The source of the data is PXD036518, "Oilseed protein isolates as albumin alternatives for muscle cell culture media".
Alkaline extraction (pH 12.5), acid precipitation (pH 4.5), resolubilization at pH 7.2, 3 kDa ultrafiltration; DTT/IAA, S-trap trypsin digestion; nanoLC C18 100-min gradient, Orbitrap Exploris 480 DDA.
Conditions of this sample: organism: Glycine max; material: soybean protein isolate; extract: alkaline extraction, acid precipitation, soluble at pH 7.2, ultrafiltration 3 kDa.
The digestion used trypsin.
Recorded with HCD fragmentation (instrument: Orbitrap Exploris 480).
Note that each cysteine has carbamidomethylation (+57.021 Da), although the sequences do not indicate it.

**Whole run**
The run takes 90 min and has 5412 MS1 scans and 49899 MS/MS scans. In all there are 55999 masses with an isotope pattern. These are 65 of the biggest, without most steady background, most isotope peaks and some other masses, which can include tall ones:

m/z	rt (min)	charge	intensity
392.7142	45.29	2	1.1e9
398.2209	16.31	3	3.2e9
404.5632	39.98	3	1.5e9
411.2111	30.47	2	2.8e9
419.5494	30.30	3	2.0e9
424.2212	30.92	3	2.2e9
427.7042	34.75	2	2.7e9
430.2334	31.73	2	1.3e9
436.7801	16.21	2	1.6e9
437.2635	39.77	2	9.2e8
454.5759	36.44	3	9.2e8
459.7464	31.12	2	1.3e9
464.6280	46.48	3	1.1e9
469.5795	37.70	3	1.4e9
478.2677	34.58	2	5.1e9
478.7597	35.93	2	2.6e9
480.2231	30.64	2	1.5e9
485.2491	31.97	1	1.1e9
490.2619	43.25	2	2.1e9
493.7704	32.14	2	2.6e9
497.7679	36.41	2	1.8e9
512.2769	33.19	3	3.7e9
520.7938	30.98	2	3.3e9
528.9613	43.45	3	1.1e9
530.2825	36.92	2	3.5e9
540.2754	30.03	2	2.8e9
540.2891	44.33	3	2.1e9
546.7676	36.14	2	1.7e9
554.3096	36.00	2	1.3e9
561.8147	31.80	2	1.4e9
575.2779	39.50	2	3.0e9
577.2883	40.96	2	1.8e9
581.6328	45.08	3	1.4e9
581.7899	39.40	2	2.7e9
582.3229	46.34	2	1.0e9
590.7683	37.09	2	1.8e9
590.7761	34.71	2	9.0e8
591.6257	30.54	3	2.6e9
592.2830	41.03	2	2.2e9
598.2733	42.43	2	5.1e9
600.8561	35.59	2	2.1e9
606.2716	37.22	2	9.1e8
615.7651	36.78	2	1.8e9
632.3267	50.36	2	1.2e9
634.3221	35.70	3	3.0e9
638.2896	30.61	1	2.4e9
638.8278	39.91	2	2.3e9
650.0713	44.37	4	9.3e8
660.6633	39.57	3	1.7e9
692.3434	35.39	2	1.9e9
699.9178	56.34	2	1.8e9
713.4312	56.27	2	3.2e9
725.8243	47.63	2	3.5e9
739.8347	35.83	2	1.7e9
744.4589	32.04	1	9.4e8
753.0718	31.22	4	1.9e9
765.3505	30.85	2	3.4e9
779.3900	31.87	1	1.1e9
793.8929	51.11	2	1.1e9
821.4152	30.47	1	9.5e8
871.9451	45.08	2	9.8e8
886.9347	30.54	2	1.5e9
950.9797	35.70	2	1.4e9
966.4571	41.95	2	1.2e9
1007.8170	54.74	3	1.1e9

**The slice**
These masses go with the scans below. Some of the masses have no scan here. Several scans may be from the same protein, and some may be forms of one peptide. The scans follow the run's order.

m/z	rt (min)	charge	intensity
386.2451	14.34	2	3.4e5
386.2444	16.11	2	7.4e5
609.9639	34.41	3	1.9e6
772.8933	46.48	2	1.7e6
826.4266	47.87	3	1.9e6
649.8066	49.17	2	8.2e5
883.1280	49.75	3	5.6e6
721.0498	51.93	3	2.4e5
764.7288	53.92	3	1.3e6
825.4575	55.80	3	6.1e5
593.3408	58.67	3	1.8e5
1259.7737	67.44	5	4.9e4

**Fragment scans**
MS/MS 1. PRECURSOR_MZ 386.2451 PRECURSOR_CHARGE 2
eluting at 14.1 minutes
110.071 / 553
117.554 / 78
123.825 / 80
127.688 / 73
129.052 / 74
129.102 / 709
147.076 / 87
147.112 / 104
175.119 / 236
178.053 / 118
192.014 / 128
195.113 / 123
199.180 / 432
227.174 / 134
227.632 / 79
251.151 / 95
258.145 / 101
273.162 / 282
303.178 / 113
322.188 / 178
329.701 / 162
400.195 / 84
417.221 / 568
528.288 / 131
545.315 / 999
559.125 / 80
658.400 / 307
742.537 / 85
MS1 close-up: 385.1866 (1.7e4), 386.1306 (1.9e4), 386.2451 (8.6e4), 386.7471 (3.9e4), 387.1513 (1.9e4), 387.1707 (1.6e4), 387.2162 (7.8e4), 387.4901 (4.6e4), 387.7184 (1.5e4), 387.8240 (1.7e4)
Annotated peaks: 175.12 (y1) | 303.18 (y2) | 417.22 (y4) | 545.32 (y5) | 273.16 (y5²⁺) | 658.40 (y6) | 329.70 (y6²⁺) | 227.17 (b2) | 400.20 (y4-NH3) | 528.29 (y5-NH3) | 199.18 (a2)
Hits:
- IIKGGQR, 85%
Protein: Serine/threonine protein phosphatase 2A regulatory subunit (LOC107918205, A0A1U8KLC8, Gossypium hirsutum)

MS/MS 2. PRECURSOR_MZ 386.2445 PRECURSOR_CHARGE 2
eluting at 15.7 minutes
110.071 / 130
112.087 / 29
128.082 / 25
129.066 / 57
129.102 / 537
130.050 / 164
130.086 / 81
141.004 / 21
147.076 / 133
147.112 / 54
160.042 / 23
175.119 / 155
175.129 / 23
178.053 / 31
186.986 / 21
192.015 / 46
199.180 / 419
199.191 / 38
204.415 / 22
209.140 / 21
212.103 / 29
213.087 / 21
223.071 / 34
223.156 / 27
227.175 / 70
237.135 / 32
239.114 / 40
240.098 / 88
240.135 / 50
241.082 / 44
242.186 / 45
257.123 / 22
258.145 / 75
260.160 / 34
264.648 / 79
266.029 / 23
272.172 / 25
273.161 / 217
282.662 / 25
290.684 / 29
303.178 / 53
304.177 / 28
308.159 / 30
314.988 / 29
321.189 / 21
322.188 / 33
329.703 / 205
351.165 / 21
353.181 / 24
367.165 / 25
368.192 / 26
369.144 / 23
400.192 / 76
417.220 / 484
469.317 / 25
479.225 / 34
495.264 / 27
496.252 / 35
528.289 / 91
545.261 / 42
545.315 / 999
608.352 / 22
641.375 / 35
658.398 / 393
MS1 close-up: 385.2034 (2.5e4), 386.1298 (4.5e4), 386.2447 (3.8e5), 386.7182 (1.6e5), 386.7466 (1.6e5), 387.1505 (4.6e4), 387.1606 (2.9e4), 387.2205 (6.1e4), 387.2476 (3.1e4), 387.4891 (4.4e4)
The same precursor as scan 1, but 2 min later. Shared peaks include that scan's b2, y1, y2, y4, y5, y5²⁺, y6 and y6²⁺.
Annotated peaks: 175.12 (y1) | 303.18 (y2) | 417.22 (y4) | 545.32 (y5) | 273.16 (y5²⁺) | 658.40 (y6) | 329.70 (y6²⁺) | 227.18 (b2) | 469.32 (b5) | 400.19 (y4-NH3) | 528.29 (y5-NH3) | 264.65 (y5-NH3²⁺) | 641.38 (y6-NH3) | 321.19 (y6-NH3²⁺) | 199.18 (a2) | 242.19 (int(IK)) | 112.09 (R-NH3 immonium)
Hits:
- IIKGGQR, 80%
Protein: Serine/threonine protein phosphatase 2A regulatory subunit (LOC107918205, A0A1U8KLC8, Gossypium hirsutum), if the peptide is right

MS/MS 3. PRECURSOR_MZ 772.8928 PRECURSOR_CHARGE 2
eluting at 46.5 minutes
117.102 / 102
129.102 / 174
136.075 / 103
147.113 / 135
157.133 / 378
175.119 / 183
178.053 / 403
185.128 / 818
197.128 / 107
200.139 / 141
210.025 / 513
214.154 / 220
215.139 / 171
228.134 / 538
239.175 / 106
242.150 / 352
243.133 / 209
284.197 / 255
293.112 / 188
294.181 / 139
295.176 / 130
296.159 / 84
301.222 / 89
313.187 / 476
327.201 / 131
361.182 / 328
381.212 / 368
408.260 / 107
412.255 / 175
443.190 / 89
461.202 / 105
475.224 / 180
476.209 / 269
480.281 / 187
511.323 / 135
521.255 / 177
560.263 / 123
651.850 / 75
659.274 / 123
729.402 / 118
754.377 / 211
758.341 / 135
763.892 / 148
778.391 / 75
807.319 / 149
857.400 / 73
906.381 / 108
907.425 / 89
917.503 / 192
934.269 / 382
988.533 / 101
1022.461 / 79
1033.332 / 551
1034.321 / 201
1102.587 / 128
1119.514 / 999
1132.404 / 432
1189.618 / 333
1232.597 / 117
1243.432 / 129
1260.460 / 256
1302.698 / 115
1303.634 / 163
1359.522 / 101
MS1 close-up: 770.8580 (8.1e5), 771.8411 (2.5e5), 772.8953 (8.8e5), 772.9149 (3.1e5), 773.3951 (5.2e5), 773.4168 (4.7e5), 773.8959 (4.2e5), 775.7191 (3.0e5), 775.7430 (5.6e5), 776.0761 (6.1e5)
Annotated peaks: 147.11 (y1) | 521.26 (y5) | 778.39 (y8) | 1022.46 (y10) | 1119.51 (y11) | 560.26 (y11²⁺) | 1232.60 (y12) | 1303.63 (y13) | 242.15 (b2) | 313.19 (b3) | 129.10 (y1-H2O) | 295.18 (b3-H2O) | 296.16 (b3-NH3) | 408.26 (b4-H2O) | 214.15 (a2) | 763.89 (p-H2O²⁺)
Hits:
- QLALPDESAVTGESK, 99%
Protein: Acyl carrier protein (LOC100306095, I1M1B6)

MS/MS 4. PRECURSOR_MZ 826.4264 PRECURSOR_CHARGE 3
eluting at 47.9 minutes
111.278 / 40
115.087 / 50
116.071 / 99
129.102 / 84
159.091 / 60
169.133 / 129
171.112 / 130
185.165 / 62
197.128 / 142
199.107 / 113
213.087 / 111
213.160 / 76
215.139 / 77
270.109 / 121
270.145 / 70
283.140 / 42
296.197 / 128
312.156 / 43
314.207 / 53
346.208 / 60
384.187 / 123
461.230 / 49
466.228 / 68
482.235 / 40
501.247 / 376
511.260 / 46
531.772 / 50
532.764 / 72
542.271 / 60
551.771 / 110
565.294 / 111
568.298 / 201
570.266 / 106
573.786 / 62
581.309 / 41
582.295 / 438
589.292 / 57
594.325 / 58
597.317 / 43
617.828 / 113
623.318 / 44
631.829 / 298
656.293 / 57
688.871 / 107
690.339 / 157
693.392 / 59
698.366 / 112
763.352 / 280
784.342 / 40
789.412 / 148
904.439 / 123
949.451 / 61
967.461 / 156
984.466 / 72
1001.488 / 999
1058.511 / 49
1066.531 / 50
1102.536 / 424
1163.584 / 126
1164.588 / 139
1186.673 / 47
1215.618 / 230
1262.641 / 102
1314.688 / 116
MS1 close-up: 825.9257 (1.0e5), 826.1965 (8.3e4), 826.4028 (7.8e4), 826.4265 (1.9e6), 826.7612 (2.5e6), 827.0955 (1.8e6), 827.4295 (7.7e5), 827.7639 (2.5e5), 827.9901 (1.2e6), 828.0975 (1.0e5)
Annotated peaks: 346.21 (y3) | 589.29 (y5) | 690.34 (y6) | 789.41 (y7) | 904.44 (y8) | 1001.49 (y9) | 501.25 (y9²⁺) | 1102.54 (y10) | 551.77 (y10²⁺) | 1215.62 (y11) | 1314.69 (y12) | 199.11 (b2) | 270.15 (b3) | 384.19 (b4) | 570.27 (b5) | 698.37 (b6) | 967.46 (b9) | 532.76 (b10²⁺) | 1163.58 (b11) | 582.30 (b11²⁺) | 1262.64 (b12) | 631.83 (b12²⁺) | 1066.53 (b20²⁺) | 129.10 (y1-H2O) | 984.47 (y9-NH3) | 949.45 (b9-H2O) | 573.79 (b11-NH3²⁺) | 623.32 (b12-NH3²⁺) | 171.11 (a2) | 542.27 (a5) | 169.13 (int(PV-CO)) | 185.17 (int(VI-CO)) | 197.13 (int(PV)) | 213.09 (int(DP)) | 213.16 (int(VI)) | 215.14 (int(IT)) | 270.11 (int(PGD)) | 283.14 (int(PAN)) | 296.20 (int(PVV)) | 312.16 (int(DPV)) | 314.21 (int(VIT)) | 466.23 (int(PGDPV)) | 565.29 (int(PGDPVV)) | 597.32 (int(PANWK)) | 159.09 (W immonium) | 1164.59 (b11 isotope)
Hits:
- TPANWKPGDPVVITPDVTNEQAK, 99%
Protein: Peroxiredoxin (LOC100820616, I1KRJ7)

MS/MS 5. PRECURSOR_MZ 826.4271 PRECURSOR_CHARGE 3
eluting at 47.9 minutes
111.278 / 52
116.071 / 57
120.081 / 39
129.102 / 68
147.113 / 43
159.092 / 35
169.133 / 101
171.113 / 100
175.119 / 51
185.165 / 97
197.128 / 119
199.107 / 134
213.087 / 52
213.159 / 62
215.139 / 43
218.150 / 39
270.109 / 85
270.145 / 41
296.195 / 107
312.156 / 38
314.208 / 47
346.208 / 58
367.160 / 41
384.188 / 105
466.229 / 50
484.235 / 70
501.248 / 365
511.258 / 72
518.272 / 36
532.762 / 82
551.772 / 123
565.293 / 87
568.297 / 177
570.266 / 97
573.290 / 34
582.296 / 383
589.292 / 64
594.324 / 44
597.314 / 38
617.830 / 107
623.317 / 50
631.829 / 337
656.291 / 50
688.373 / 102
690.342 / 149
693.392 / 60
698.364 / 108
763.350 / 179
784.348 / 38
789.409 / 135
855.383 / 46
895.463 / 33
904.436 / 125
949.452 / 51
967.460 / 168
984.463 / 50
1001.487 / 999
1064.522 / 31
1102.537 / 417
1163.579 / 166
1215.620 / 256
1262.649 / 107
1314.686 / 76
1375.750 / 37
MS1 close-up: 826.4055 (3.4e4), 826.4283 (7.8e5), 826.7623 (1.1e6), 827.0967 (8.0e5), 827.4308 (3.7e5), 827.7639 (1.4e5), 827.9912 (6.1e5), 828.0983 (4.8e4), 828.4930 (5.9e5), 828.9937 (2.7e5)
Same precursor as scan 4 and at about the same time. Recurring here: scan 4's y7, y8, y9, y9²⁺, y10, y10²⁺, y11 and y12.
Annotated peaks: 147.11 (y1) | 218.15 (y2) | 346.21 (y3) | 589.29 (y5) | 690.34 (y6) | 789.41 (y7) | 904.44 (y8) | 1001.49 (y9) | 501.25 (y9²⁺) | 1102.54 (y10) | 551.77 (y10²⁺) | 1215.62 (y11) | 1314.69 (y12) | 199.11 (b2) | 270.15 (b3) | 384.19 (b4) | 570.27 (b5) | 698.36 (b6) | 967.46 (b9) | 484.24 (b9²⁺) | 1064.52 (b10) | 532.76 (b10²⁺) | 1163.58 (b11) | 582.30 (b11²⁺) | 1262.65 (b12) | 631.83 (b12²⁺) | 688.37 (b13²⁺) | 129.10 (y1-H2O) | 984.46 (y9-NH3) | 367.16 (b4-NH3) | 949.45 (b9-H2O) | 573.29 (b11-H2O²⁺) | 623.32 (b12-NH3²⁺) | 171.11 (a2) | 169.13 (int(PV-CO)) | 185.17 (int(VI-CO)) | 197.13 (int(PV)) | 213.09 (int(DP)) | 213.16 (int(VI)) | 215.14 (int(IT)) | 270.11 (int(PGD)) | 296.20 (int(PVV)) | 312.16 (int(DPV)) | 314.21 (int(VIT)) | 466.23 (int(PGDPV)) | 565.29 (int(PGDPVV)) | 597.31 (int(PANWK)) | 656.29 (int(PDVTNE)) | 159.09 (W immonium)
Hits:
- TPANWKPGDPVVITPDVTNEQAK, 99%
Protein: Peroxiredoxin (LOC100820616, I1KRJ7)

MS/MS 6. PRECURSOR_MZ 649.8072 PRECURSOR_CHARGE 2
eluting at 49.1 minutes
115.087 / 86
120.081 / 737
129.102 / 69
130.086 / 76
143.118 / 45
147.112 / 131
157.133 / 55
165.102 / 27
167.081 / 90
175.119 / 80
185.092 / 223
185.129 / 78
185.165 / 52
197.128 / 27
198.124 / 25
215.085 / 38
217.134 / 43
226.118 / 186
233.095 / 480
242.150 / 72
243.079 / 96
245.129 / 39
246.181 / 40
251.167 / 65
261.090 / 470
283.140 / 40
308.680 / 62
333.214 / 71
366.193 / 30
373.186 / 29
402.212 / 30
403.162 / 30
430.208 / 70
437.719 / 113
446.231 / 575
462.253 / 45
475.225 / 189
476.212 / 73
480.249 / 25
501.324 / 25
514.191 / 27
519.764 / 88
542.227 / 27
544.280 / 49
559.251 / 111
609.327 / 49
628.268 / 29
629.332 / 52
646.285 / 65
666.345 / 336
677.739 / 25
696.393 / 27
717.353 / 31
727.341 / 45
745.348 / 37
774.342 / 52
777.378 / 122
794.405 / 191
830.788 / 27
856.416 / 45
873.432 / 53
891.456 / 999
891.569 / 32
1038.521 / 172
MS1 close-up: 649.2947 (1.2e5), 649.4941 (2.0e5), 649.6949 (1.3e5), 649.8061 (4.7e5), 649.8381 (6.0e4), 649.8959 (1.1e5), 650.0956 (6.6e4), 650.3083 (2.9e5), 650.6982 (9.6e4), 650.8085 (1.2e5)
Annotated peaks: 147.11 (y1) | 246.18 (y2) | 333.21 (y3) | 462.25 (y4) | 609.33 (y5) | 666.35 (y6) | 794.41 (y7) | 891.46 (y8) | 446.23 (y8²⁺) | 1038.52 (y9) | 519.76 (y9²⁺) | 261.09 (b2) | 129.10 (y1-H2O) | 130.09 (y1-NH3) | 777.38 (y7-NH3) | 437.72 (y8-NH3²⁺) | 243.08 (b2-H2O) | 233.10 (a2) | 198.12 (int(PQ-CO)) | 217.13 (int(FP-CO)) | 226.12 (int(PQ)) | 245.13 (int(FP)) | 283.14 (int(PQG)) | 373.19 (int(FPQ)) | 430.21 (int(FPQG)) | 559.25 (int(PQGFE)) | 646.29 (int(PQGFES)) | 120.08 (F immonium)
Hits:
- EMFPQGFESVK, 99%
Protein: Peroxiredoxin (LOC100820616, I1KRJ7)

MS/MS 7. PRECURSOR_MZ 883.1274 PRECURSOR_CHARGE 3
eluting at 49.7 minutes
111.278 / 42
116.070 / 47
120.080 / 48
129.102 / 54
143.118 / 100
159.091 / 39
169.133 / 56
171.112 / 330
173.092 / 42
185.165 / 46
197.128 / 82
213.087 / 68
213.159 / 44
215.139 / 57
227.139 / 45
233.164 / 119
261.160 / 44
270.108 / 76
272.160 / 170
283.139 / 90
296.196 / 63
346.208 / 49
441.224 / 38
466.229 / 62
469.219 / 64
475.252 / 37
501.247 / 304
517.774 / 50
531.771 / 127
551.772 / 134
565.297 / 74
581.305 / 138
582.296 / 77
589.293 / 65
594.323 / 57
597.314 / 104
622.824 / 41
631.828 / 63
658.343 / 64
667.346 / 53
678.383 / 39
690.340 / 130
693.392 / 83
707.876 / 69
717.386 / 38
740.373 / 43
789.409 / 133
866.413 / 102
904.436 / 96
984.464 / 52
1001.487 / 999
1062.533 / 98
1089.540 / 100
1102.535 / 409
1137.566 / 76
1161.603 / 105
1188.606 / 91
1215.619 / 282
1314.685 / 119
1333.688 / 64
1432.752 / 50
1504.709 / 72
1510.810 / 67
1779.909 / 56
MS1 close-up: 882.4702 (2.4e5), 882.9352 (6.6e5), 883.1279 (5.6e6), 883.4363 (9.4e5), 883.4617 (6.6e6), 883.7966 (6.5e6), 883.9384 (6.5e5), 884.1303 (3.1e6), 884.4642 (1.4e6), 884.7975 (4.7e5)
Relative to scan 5, this peptide measures about 170.10 Da heavier. The peaks in common include that scan's y7, y8, y9, y9²⁺, y10, y10²⁺, y11 and y12. Shifted by that mass, divided by the ion's charge: scan 5's b5 to 740.37 (b7 here), b9 to 1137.57 (b11 here), b11 to 1333.69 (b13 here), b11²⁺ to 667.35 (b13²⁺ here), b12 to 1432.75 (b14 here).
Annotated peaks: 346.21 (y3) | 475.25 (y4) | 589.29 (y5) | 690.34 (y6) | 789.41 (y7) | 904.44 (y8) | 1001.49 (y9) | 501.25 (y9²⁺) | 1102.54 (y10) | 551.77 (y10²⁺) | 1215.62 (y11) | 1314.69 (y12) | 1510.81 (y14) | 1779.91 (y17) | 1188.61 (y22²⁺) | 171.11 (b2) | 272.16 (b3) | 740.37 (b7) | 1137.57 (b11) | 1333.69 (b13) | 667.35 (b13²⁺) | 1432.75 (b14) | 129.10 (y1-H2O) | 984.46 (y9-NH3) | 658.34 (b13-H2O²⁺) | 707.88 (b14-H2O²⁺) | 143.12 (a2) | 169.13 (int(PV-CO)) | 173.09 (int(AT)) | 185.17 (int(VI-CO)) | 197.13 (int(PV)) | 213.09 (int(DP)) | 213.16 (int(VI)) | 215.14 (int(IT)) | 270.11 (int(PGD)) | 283.14 (int(PAN)) | 296.20 (int(PVV)) | 466.23 (int(PGDPV)) | 469.22 (int(PANW)) | 565.30 (int(PGDPVV)) | 597.31 (int(PANWK)) | 159.09 (W immonium)
Hits:
- VATPANWKPGDPVVITPDVTNEQAK, 99%
Protein: Peroxiredoxin (LOC100820616, I1KRJ7)

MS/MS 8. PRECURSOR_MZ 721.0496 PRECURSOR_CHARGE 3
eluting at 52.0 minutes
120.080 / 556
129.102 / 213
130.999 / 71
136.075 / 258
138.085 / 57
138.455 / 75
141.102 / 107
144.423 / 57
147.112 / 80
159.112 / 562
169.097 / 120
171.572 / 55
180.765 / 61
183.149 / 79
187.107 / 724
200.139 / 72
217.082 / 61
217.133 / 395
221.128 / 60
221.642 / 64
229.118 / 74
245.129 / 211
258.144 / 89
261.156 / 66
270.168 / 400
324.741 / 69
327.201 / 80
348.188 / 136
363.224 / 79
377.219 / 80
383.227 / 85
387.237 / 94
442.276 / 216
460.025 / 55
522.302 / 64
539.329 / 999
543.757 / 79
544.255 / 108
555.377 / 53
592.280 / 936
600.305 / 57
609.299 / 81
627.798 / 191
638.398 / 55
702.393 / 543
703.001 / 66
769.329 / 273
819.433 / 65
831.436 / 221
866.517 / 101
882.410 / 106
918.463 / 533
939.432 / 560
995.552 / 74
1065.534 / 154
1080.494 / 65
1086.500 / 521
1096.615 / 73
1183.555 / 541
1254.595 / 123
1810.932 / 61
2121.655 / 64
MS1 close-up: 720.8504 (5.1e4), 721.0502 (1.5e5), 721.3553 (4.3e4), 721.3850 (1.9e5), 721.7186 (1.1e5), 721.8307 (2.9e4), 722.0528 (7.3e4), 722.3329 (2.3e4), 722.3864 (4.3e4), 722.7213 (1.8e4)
Annotated peaks: 442.28 (y4) | 221.64 (y4²⁺) | 539.33 (y5) | 270.17 (y5²⁺) | 702.39 (y6) | 831.44 (y7) | 918.46 (y8) | 1065.53 (y9) | 866.52 (b8) | 995.55 (b9) | 522.30 (y5-NH3) | 183.15 (a2) | 327.20 (int(PTK)) | 120.08 (F immonium) | 136.08 (Y immonium)
Hits:
- IPTKPMVVETFSEYPPLGR, 90%
Protein: Elongation factor 1-alpha (TEFS1, P25698)

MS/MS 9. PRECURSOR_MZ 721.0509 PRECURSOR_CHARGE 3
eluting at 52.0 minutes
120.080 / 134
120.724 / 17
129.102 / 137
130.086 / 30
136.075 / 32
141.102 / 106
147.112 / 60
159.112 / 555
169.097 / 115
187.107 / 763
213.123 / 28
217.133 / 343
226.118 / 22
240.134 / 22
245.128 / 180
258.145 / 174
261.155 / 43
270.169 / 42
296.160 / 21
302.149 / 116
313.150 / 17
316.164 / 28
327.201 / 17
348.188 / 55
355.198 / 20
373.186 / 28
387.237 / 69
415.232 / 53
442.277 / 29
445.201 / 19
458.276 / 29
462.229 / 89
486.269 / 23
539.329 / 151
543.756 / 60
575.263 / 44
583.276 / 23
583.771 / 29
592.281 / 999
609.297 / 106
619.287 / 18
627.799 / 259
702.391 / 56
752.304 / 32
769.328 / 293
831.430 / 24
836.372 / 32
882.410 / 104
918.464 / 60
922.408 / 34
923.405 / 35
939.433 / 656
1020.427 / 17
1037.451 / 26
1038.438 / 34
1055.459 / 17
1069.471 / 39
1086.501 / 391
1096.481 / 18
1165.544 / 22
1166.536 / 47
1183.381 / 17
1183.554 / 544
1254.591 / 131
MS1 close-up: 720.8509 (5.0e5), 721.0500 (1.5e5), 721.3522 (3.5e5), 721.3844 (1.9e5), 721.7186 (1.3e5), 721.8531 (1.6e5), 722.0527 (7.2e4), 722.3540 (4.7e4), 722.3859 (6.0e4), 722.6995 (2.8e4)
The same precursor as scan 8 and at about the same time. Recurring here: that scan's y4, y5, y5²⁺, y6, y7 and y8.
Annotated peaks: 442.28 (y4) | 539.33 (y5) | 270.17 (y5²⁺) | 702.39 (y6) | 831.43 (y7) | 918.46 (y8) | 120.08 (F immonium) | 136.08 (Y immonium)
Hits:
- IPTKPMVVETFSEYPPLGR, 60%
Protein: Elongation factor 1-alpha (TEFS1, P25698), if the peptide is right

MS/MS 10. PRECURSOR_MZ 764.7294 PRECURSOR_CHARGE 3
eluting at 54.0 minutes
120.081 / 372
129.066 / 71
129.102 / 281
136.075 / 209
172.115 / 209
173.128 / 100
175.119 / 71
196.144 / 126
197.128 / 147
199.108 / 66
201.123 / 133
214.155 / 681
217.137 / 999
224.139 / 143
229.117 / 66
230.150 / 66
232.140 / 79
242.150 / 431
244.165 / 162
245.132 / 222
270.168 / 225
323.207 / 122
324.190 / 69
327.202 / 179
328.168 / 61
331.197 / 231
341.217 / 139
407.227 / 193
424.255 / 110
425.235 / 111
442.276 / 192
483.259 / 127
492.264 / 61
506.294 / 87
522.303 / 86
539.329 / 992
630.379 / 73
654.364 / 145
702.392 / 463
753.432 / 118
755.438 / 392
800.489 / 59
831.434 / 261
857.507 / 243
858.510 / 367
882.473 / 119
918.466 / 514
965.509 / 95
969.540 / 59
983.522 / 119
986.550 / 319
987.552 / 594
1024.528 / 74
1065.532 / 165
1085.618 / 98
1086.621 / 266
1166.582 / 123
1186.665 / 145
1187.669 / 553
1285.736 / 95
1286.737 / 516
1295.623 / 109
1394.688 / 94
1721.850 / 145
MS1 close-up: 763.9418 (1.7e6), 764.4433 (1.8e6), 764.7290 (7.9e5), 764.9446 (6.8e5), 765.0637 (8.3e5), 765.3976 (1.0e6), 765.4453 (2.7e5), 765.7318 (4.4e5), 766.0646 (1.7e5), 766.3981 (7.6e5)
Compared with scan 8, the neutral mass is about 131.04 Da heavier. Shared peaks include that scan's y4, y5, y5²⁺, y6, y7, y8 and y9.
Annotated peaks: 175.12 (y1) | 232.14 (y2) | 442.28 (y4) | 539.33 (y5) | 270.17 (y5²⁺) | 702.39 (y6) | 831.43 (y7) | 918.47 (y8) | 1065.53 (y9) | 1166.58 (y10) | 1295.62 (y11) | 1394.69 (y12) | 1721.85 (y15) | 1024.53 (y18²⁺) | 245.13 (b2) | 522.30 (y5-NH3) | 217.14 (a2) | 327.20 (int(PTK)) | 328.17 (int(PMV)) | 424.26 (int(PTKP)) | 654.36 (int(PTKPMV)) | 120.08 (F immonium) | 136.08 (Y immonium)
Hits:
- MIPTKPMVVETFSEYPPLGR, 98%
Protein: Elongation factor 1-alpha (TEFS1, P25698)
Probably mixed in: QIVTVEGGLSVISPK, charge 2, m/z 763.94; its peaks: 242.15 (b2) | 244.17 (y2) | 331.20 (y3) | 341.22 (b3) | 630.38 (y6) | 800.49 (y8) | 857.51 (y9) | 986.55 (y10) | 1085.62 (y11) | 1186.67 (y12) | 1285.74 (y13)

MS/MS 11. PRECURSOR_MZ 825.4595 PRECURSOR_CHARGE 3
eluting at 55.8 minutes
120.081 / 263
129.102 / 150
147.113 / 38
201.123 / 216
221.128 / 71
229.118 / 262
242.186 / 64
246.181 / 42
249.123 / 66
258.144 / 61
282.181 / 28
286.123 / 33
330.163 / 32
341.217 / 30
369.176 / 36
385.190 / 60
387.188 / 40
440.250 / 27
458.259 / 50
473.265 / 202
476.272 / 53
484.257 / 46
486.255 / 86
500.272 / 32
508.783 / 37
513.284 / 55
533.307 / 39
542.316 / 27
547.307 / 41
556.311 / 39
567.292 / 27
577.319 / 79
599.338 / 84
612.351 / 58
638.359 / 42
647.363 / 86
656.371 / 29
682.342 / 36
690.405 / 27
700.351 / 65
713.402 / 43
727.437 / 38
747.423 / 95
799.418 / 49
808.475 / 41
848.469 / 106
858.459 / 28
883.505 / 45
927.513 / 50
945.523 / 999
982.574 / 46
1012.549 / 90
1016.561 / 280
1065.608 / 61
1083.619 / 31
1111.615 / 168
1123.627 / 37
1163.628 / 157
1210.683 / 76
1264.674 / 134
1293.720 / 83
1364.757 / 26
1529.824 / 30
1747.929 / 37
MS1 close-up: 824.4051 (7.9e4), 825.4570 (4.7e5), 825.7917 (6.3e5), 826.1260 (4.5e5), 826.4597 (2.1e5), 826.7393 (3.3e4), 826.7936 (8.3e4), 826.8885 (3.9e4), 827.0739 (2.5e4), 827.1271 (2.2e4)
Annotated peaks: 147.11 (y1) | 246.18 (y2) | 476.27 (y4) | 577.32 (y5) | 690.41 (y6) | 747.42 (y7) | 848.47 (y8) | 945.52 (y9) | 473.27 (y9²⁺) | 1016.56 (y10) | 508.78 (y10²⁺) | 1163.63 (y11) | 1264.67 (y12) | 1747.93 (y17) | 1123.63 (y22²⁺) | 229.12 (b2) | 330.16 (b3) | 387.19 (b4) | 486.26 (b5) | 599.34 (b6) | 727.44 (b7) | 1012.55 (b10) | 1111.62 (b11) | 556.31 (b11²⁺) | 1210.68 (b12) | 656.37 (b13²⁺) | 1529.82 (b15) | 129.10 (y1-H2O) | 458.26 (y4-H2O) | 927.51 (y9-H2O) | 500.27 (y10-NH3²⁺) | 369.18 (b4-H2O) | 547.31 (b11-H2O²⁺) | 1293.72 (b13-H2O) | 647.36 (b13-H2O²⁺) | 201.12 (a2) | 1083.62 (a11) | 221.13 (int(TF-CO)) | 242.19 (int(LK)) | 249.12 (int(TF)) | 258.14 (int(TGV)) | 286.12 (int(PGM)) | 385.19 (int(PGMV)) | 484.26 (int(PGMVV)) | 120.08 (F immonium)
Hits:
- VETGVLKPGMVVTFAPTGLTTEVK, 99%
Protein: Elongation factor 1-alpha (TEFS1, P25698)

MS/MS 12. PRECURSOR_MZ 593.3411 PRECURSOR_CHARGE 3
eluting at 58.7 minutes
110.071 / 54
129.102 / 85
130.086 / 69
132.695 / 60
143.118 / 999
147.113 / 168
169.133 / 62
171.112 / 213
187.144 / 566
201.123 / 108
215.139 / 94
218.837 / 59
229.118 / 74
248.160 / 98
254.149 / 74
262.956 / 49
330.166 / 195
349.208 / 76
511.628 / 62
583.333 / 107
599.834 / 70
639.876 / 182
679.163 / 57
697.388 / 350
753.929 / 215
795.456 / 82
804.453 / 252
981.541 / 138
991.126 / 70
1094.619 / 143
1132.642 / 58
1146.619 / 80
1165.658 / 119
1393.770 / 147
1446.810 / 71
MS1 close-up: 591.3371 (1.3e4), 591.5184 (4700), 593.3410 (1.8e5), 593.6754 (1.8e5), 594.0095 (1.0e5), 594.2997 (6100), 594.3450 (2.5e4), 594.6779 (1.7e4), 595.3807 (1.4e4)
Annotated peaks: 147.11 (y1) | 248.16 (y2) | 349.21 (y3) | 795.46 (y6) | 981.54 (y7) | 1094.62 (y8) | 1165.66 (y9) | 583.33 (y9²⁺) | 639.88 (y10²⁺) | 1393.77 (y11) | 697.39 (y11²⁺) | 753.93 (y12²⁺) | 804.45 (y13²⁺) | 171.11 (b2) | 129.10 (y1-H2O) | 130.09 (y1-NH3) | 254.15 (b3-H2O) | 143.12 (a2) | 187.14 (int(IT-CO)) | 201.12 (int(ID-CO)) | 215.14 (int(IT)) | 229.12 (int(ID)) | 330.17 (int(TID))
Hits:
- GITIDIALWK(+42.05)FETTK, 85%
Protein: Elongation factor 1-alpha (TEFS1, P25698)

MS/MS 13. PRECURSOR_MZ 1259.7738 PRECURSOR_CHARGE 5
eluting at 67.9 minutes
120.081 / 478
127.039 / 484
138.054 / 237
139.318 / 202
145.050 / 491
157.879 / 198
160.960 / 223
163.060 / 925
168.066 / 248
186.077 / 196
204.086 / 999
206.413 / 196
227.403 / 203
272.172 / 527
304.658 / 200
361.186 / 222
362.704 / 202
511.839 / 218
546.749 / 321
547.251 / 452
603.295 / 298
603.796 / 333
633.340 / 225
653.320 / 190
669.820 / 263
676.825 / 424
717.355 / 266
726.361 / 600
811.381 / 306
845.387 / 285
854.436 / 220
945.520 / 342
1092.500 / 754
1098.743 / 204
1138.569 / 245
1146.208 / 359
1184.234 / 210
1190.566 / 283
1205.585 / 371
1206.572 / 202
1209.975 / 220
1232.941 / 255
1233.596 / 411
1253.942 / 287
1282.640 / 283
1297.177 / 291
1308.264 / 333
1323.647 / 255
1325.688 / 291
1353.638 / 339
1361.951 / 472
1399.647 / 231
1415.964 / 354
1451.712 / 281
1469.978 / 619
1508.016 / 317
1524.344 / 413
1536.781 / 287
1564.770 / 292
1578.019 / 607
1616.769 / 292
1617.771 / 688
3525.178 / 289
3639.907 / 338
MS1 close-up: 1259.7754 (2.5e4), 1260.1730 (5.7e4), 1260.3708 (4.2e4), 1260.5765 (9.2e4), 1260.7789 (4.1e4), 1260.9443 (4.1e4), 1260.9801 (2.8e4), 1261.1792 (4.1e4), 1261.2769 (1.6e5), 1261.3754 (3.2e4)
Annotated peaks: nothing assigned
Hits: no reliable match

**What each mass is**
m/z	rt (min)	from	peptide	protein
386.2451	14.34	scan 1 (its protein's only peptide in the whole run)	IIKGGQR	Serine/threonine protein phosphatase 2A regulatory subunit (A0A1U8KLC8) (rests on one peptide)
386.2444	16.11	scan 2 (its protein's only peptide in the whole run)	IIKGGQR (uncertain)	Serine/threonine protein phosphatase 2A regulatory subunit (A0A1U8KLC8), if the peptide is right (rests on one peptide)
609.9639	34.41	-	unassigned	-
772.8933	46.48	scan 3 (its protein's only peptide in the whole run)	QLALPDESAVTGESK	Acyl carrier protein (I1M1B6) (rests on one peptide)
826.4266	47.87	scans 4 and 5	TPANWKPGDPVVITPDVTNEQAK	Peroxiredoxin (I1KRJ7)
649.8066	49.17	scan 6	EMFPQGFESVK	Peroxiredoxin (I1KRJ7)
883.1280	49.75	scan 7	VATPANWKPGDPVVITPDVTNEQAK	Peroxiredoxin (I1KRJ7)
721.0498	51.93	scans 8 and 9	IPTKPMVVETFSEYPPLGR	TEFS1
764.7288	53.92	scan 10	MIPTKPMVVETFSEYPPLGR	TEFS1
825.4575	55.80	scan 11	VETGVLKPGMVVTFAPTGLTTEVK	TEFS1
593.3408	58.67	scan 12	GITIDIALWK(+42.05)FETTK	TEFS1
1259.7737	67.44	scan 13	unassigned	-

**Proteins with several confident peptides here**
- Scans 4, 5, 6 and 7: 3 peptides of Peroxiredoxin (LOC100820616, I1KRJ7). These scans cover residues 170-205 of its 218 residues.
- Scans 8, 10, 11 and 12: 4 peptides of Elongation factor 1-alpha (TEFS1, P25698). These scans cover residues 70-84, 255-278 and 392-411 of its 447 residues. Scan 9 may belong here too.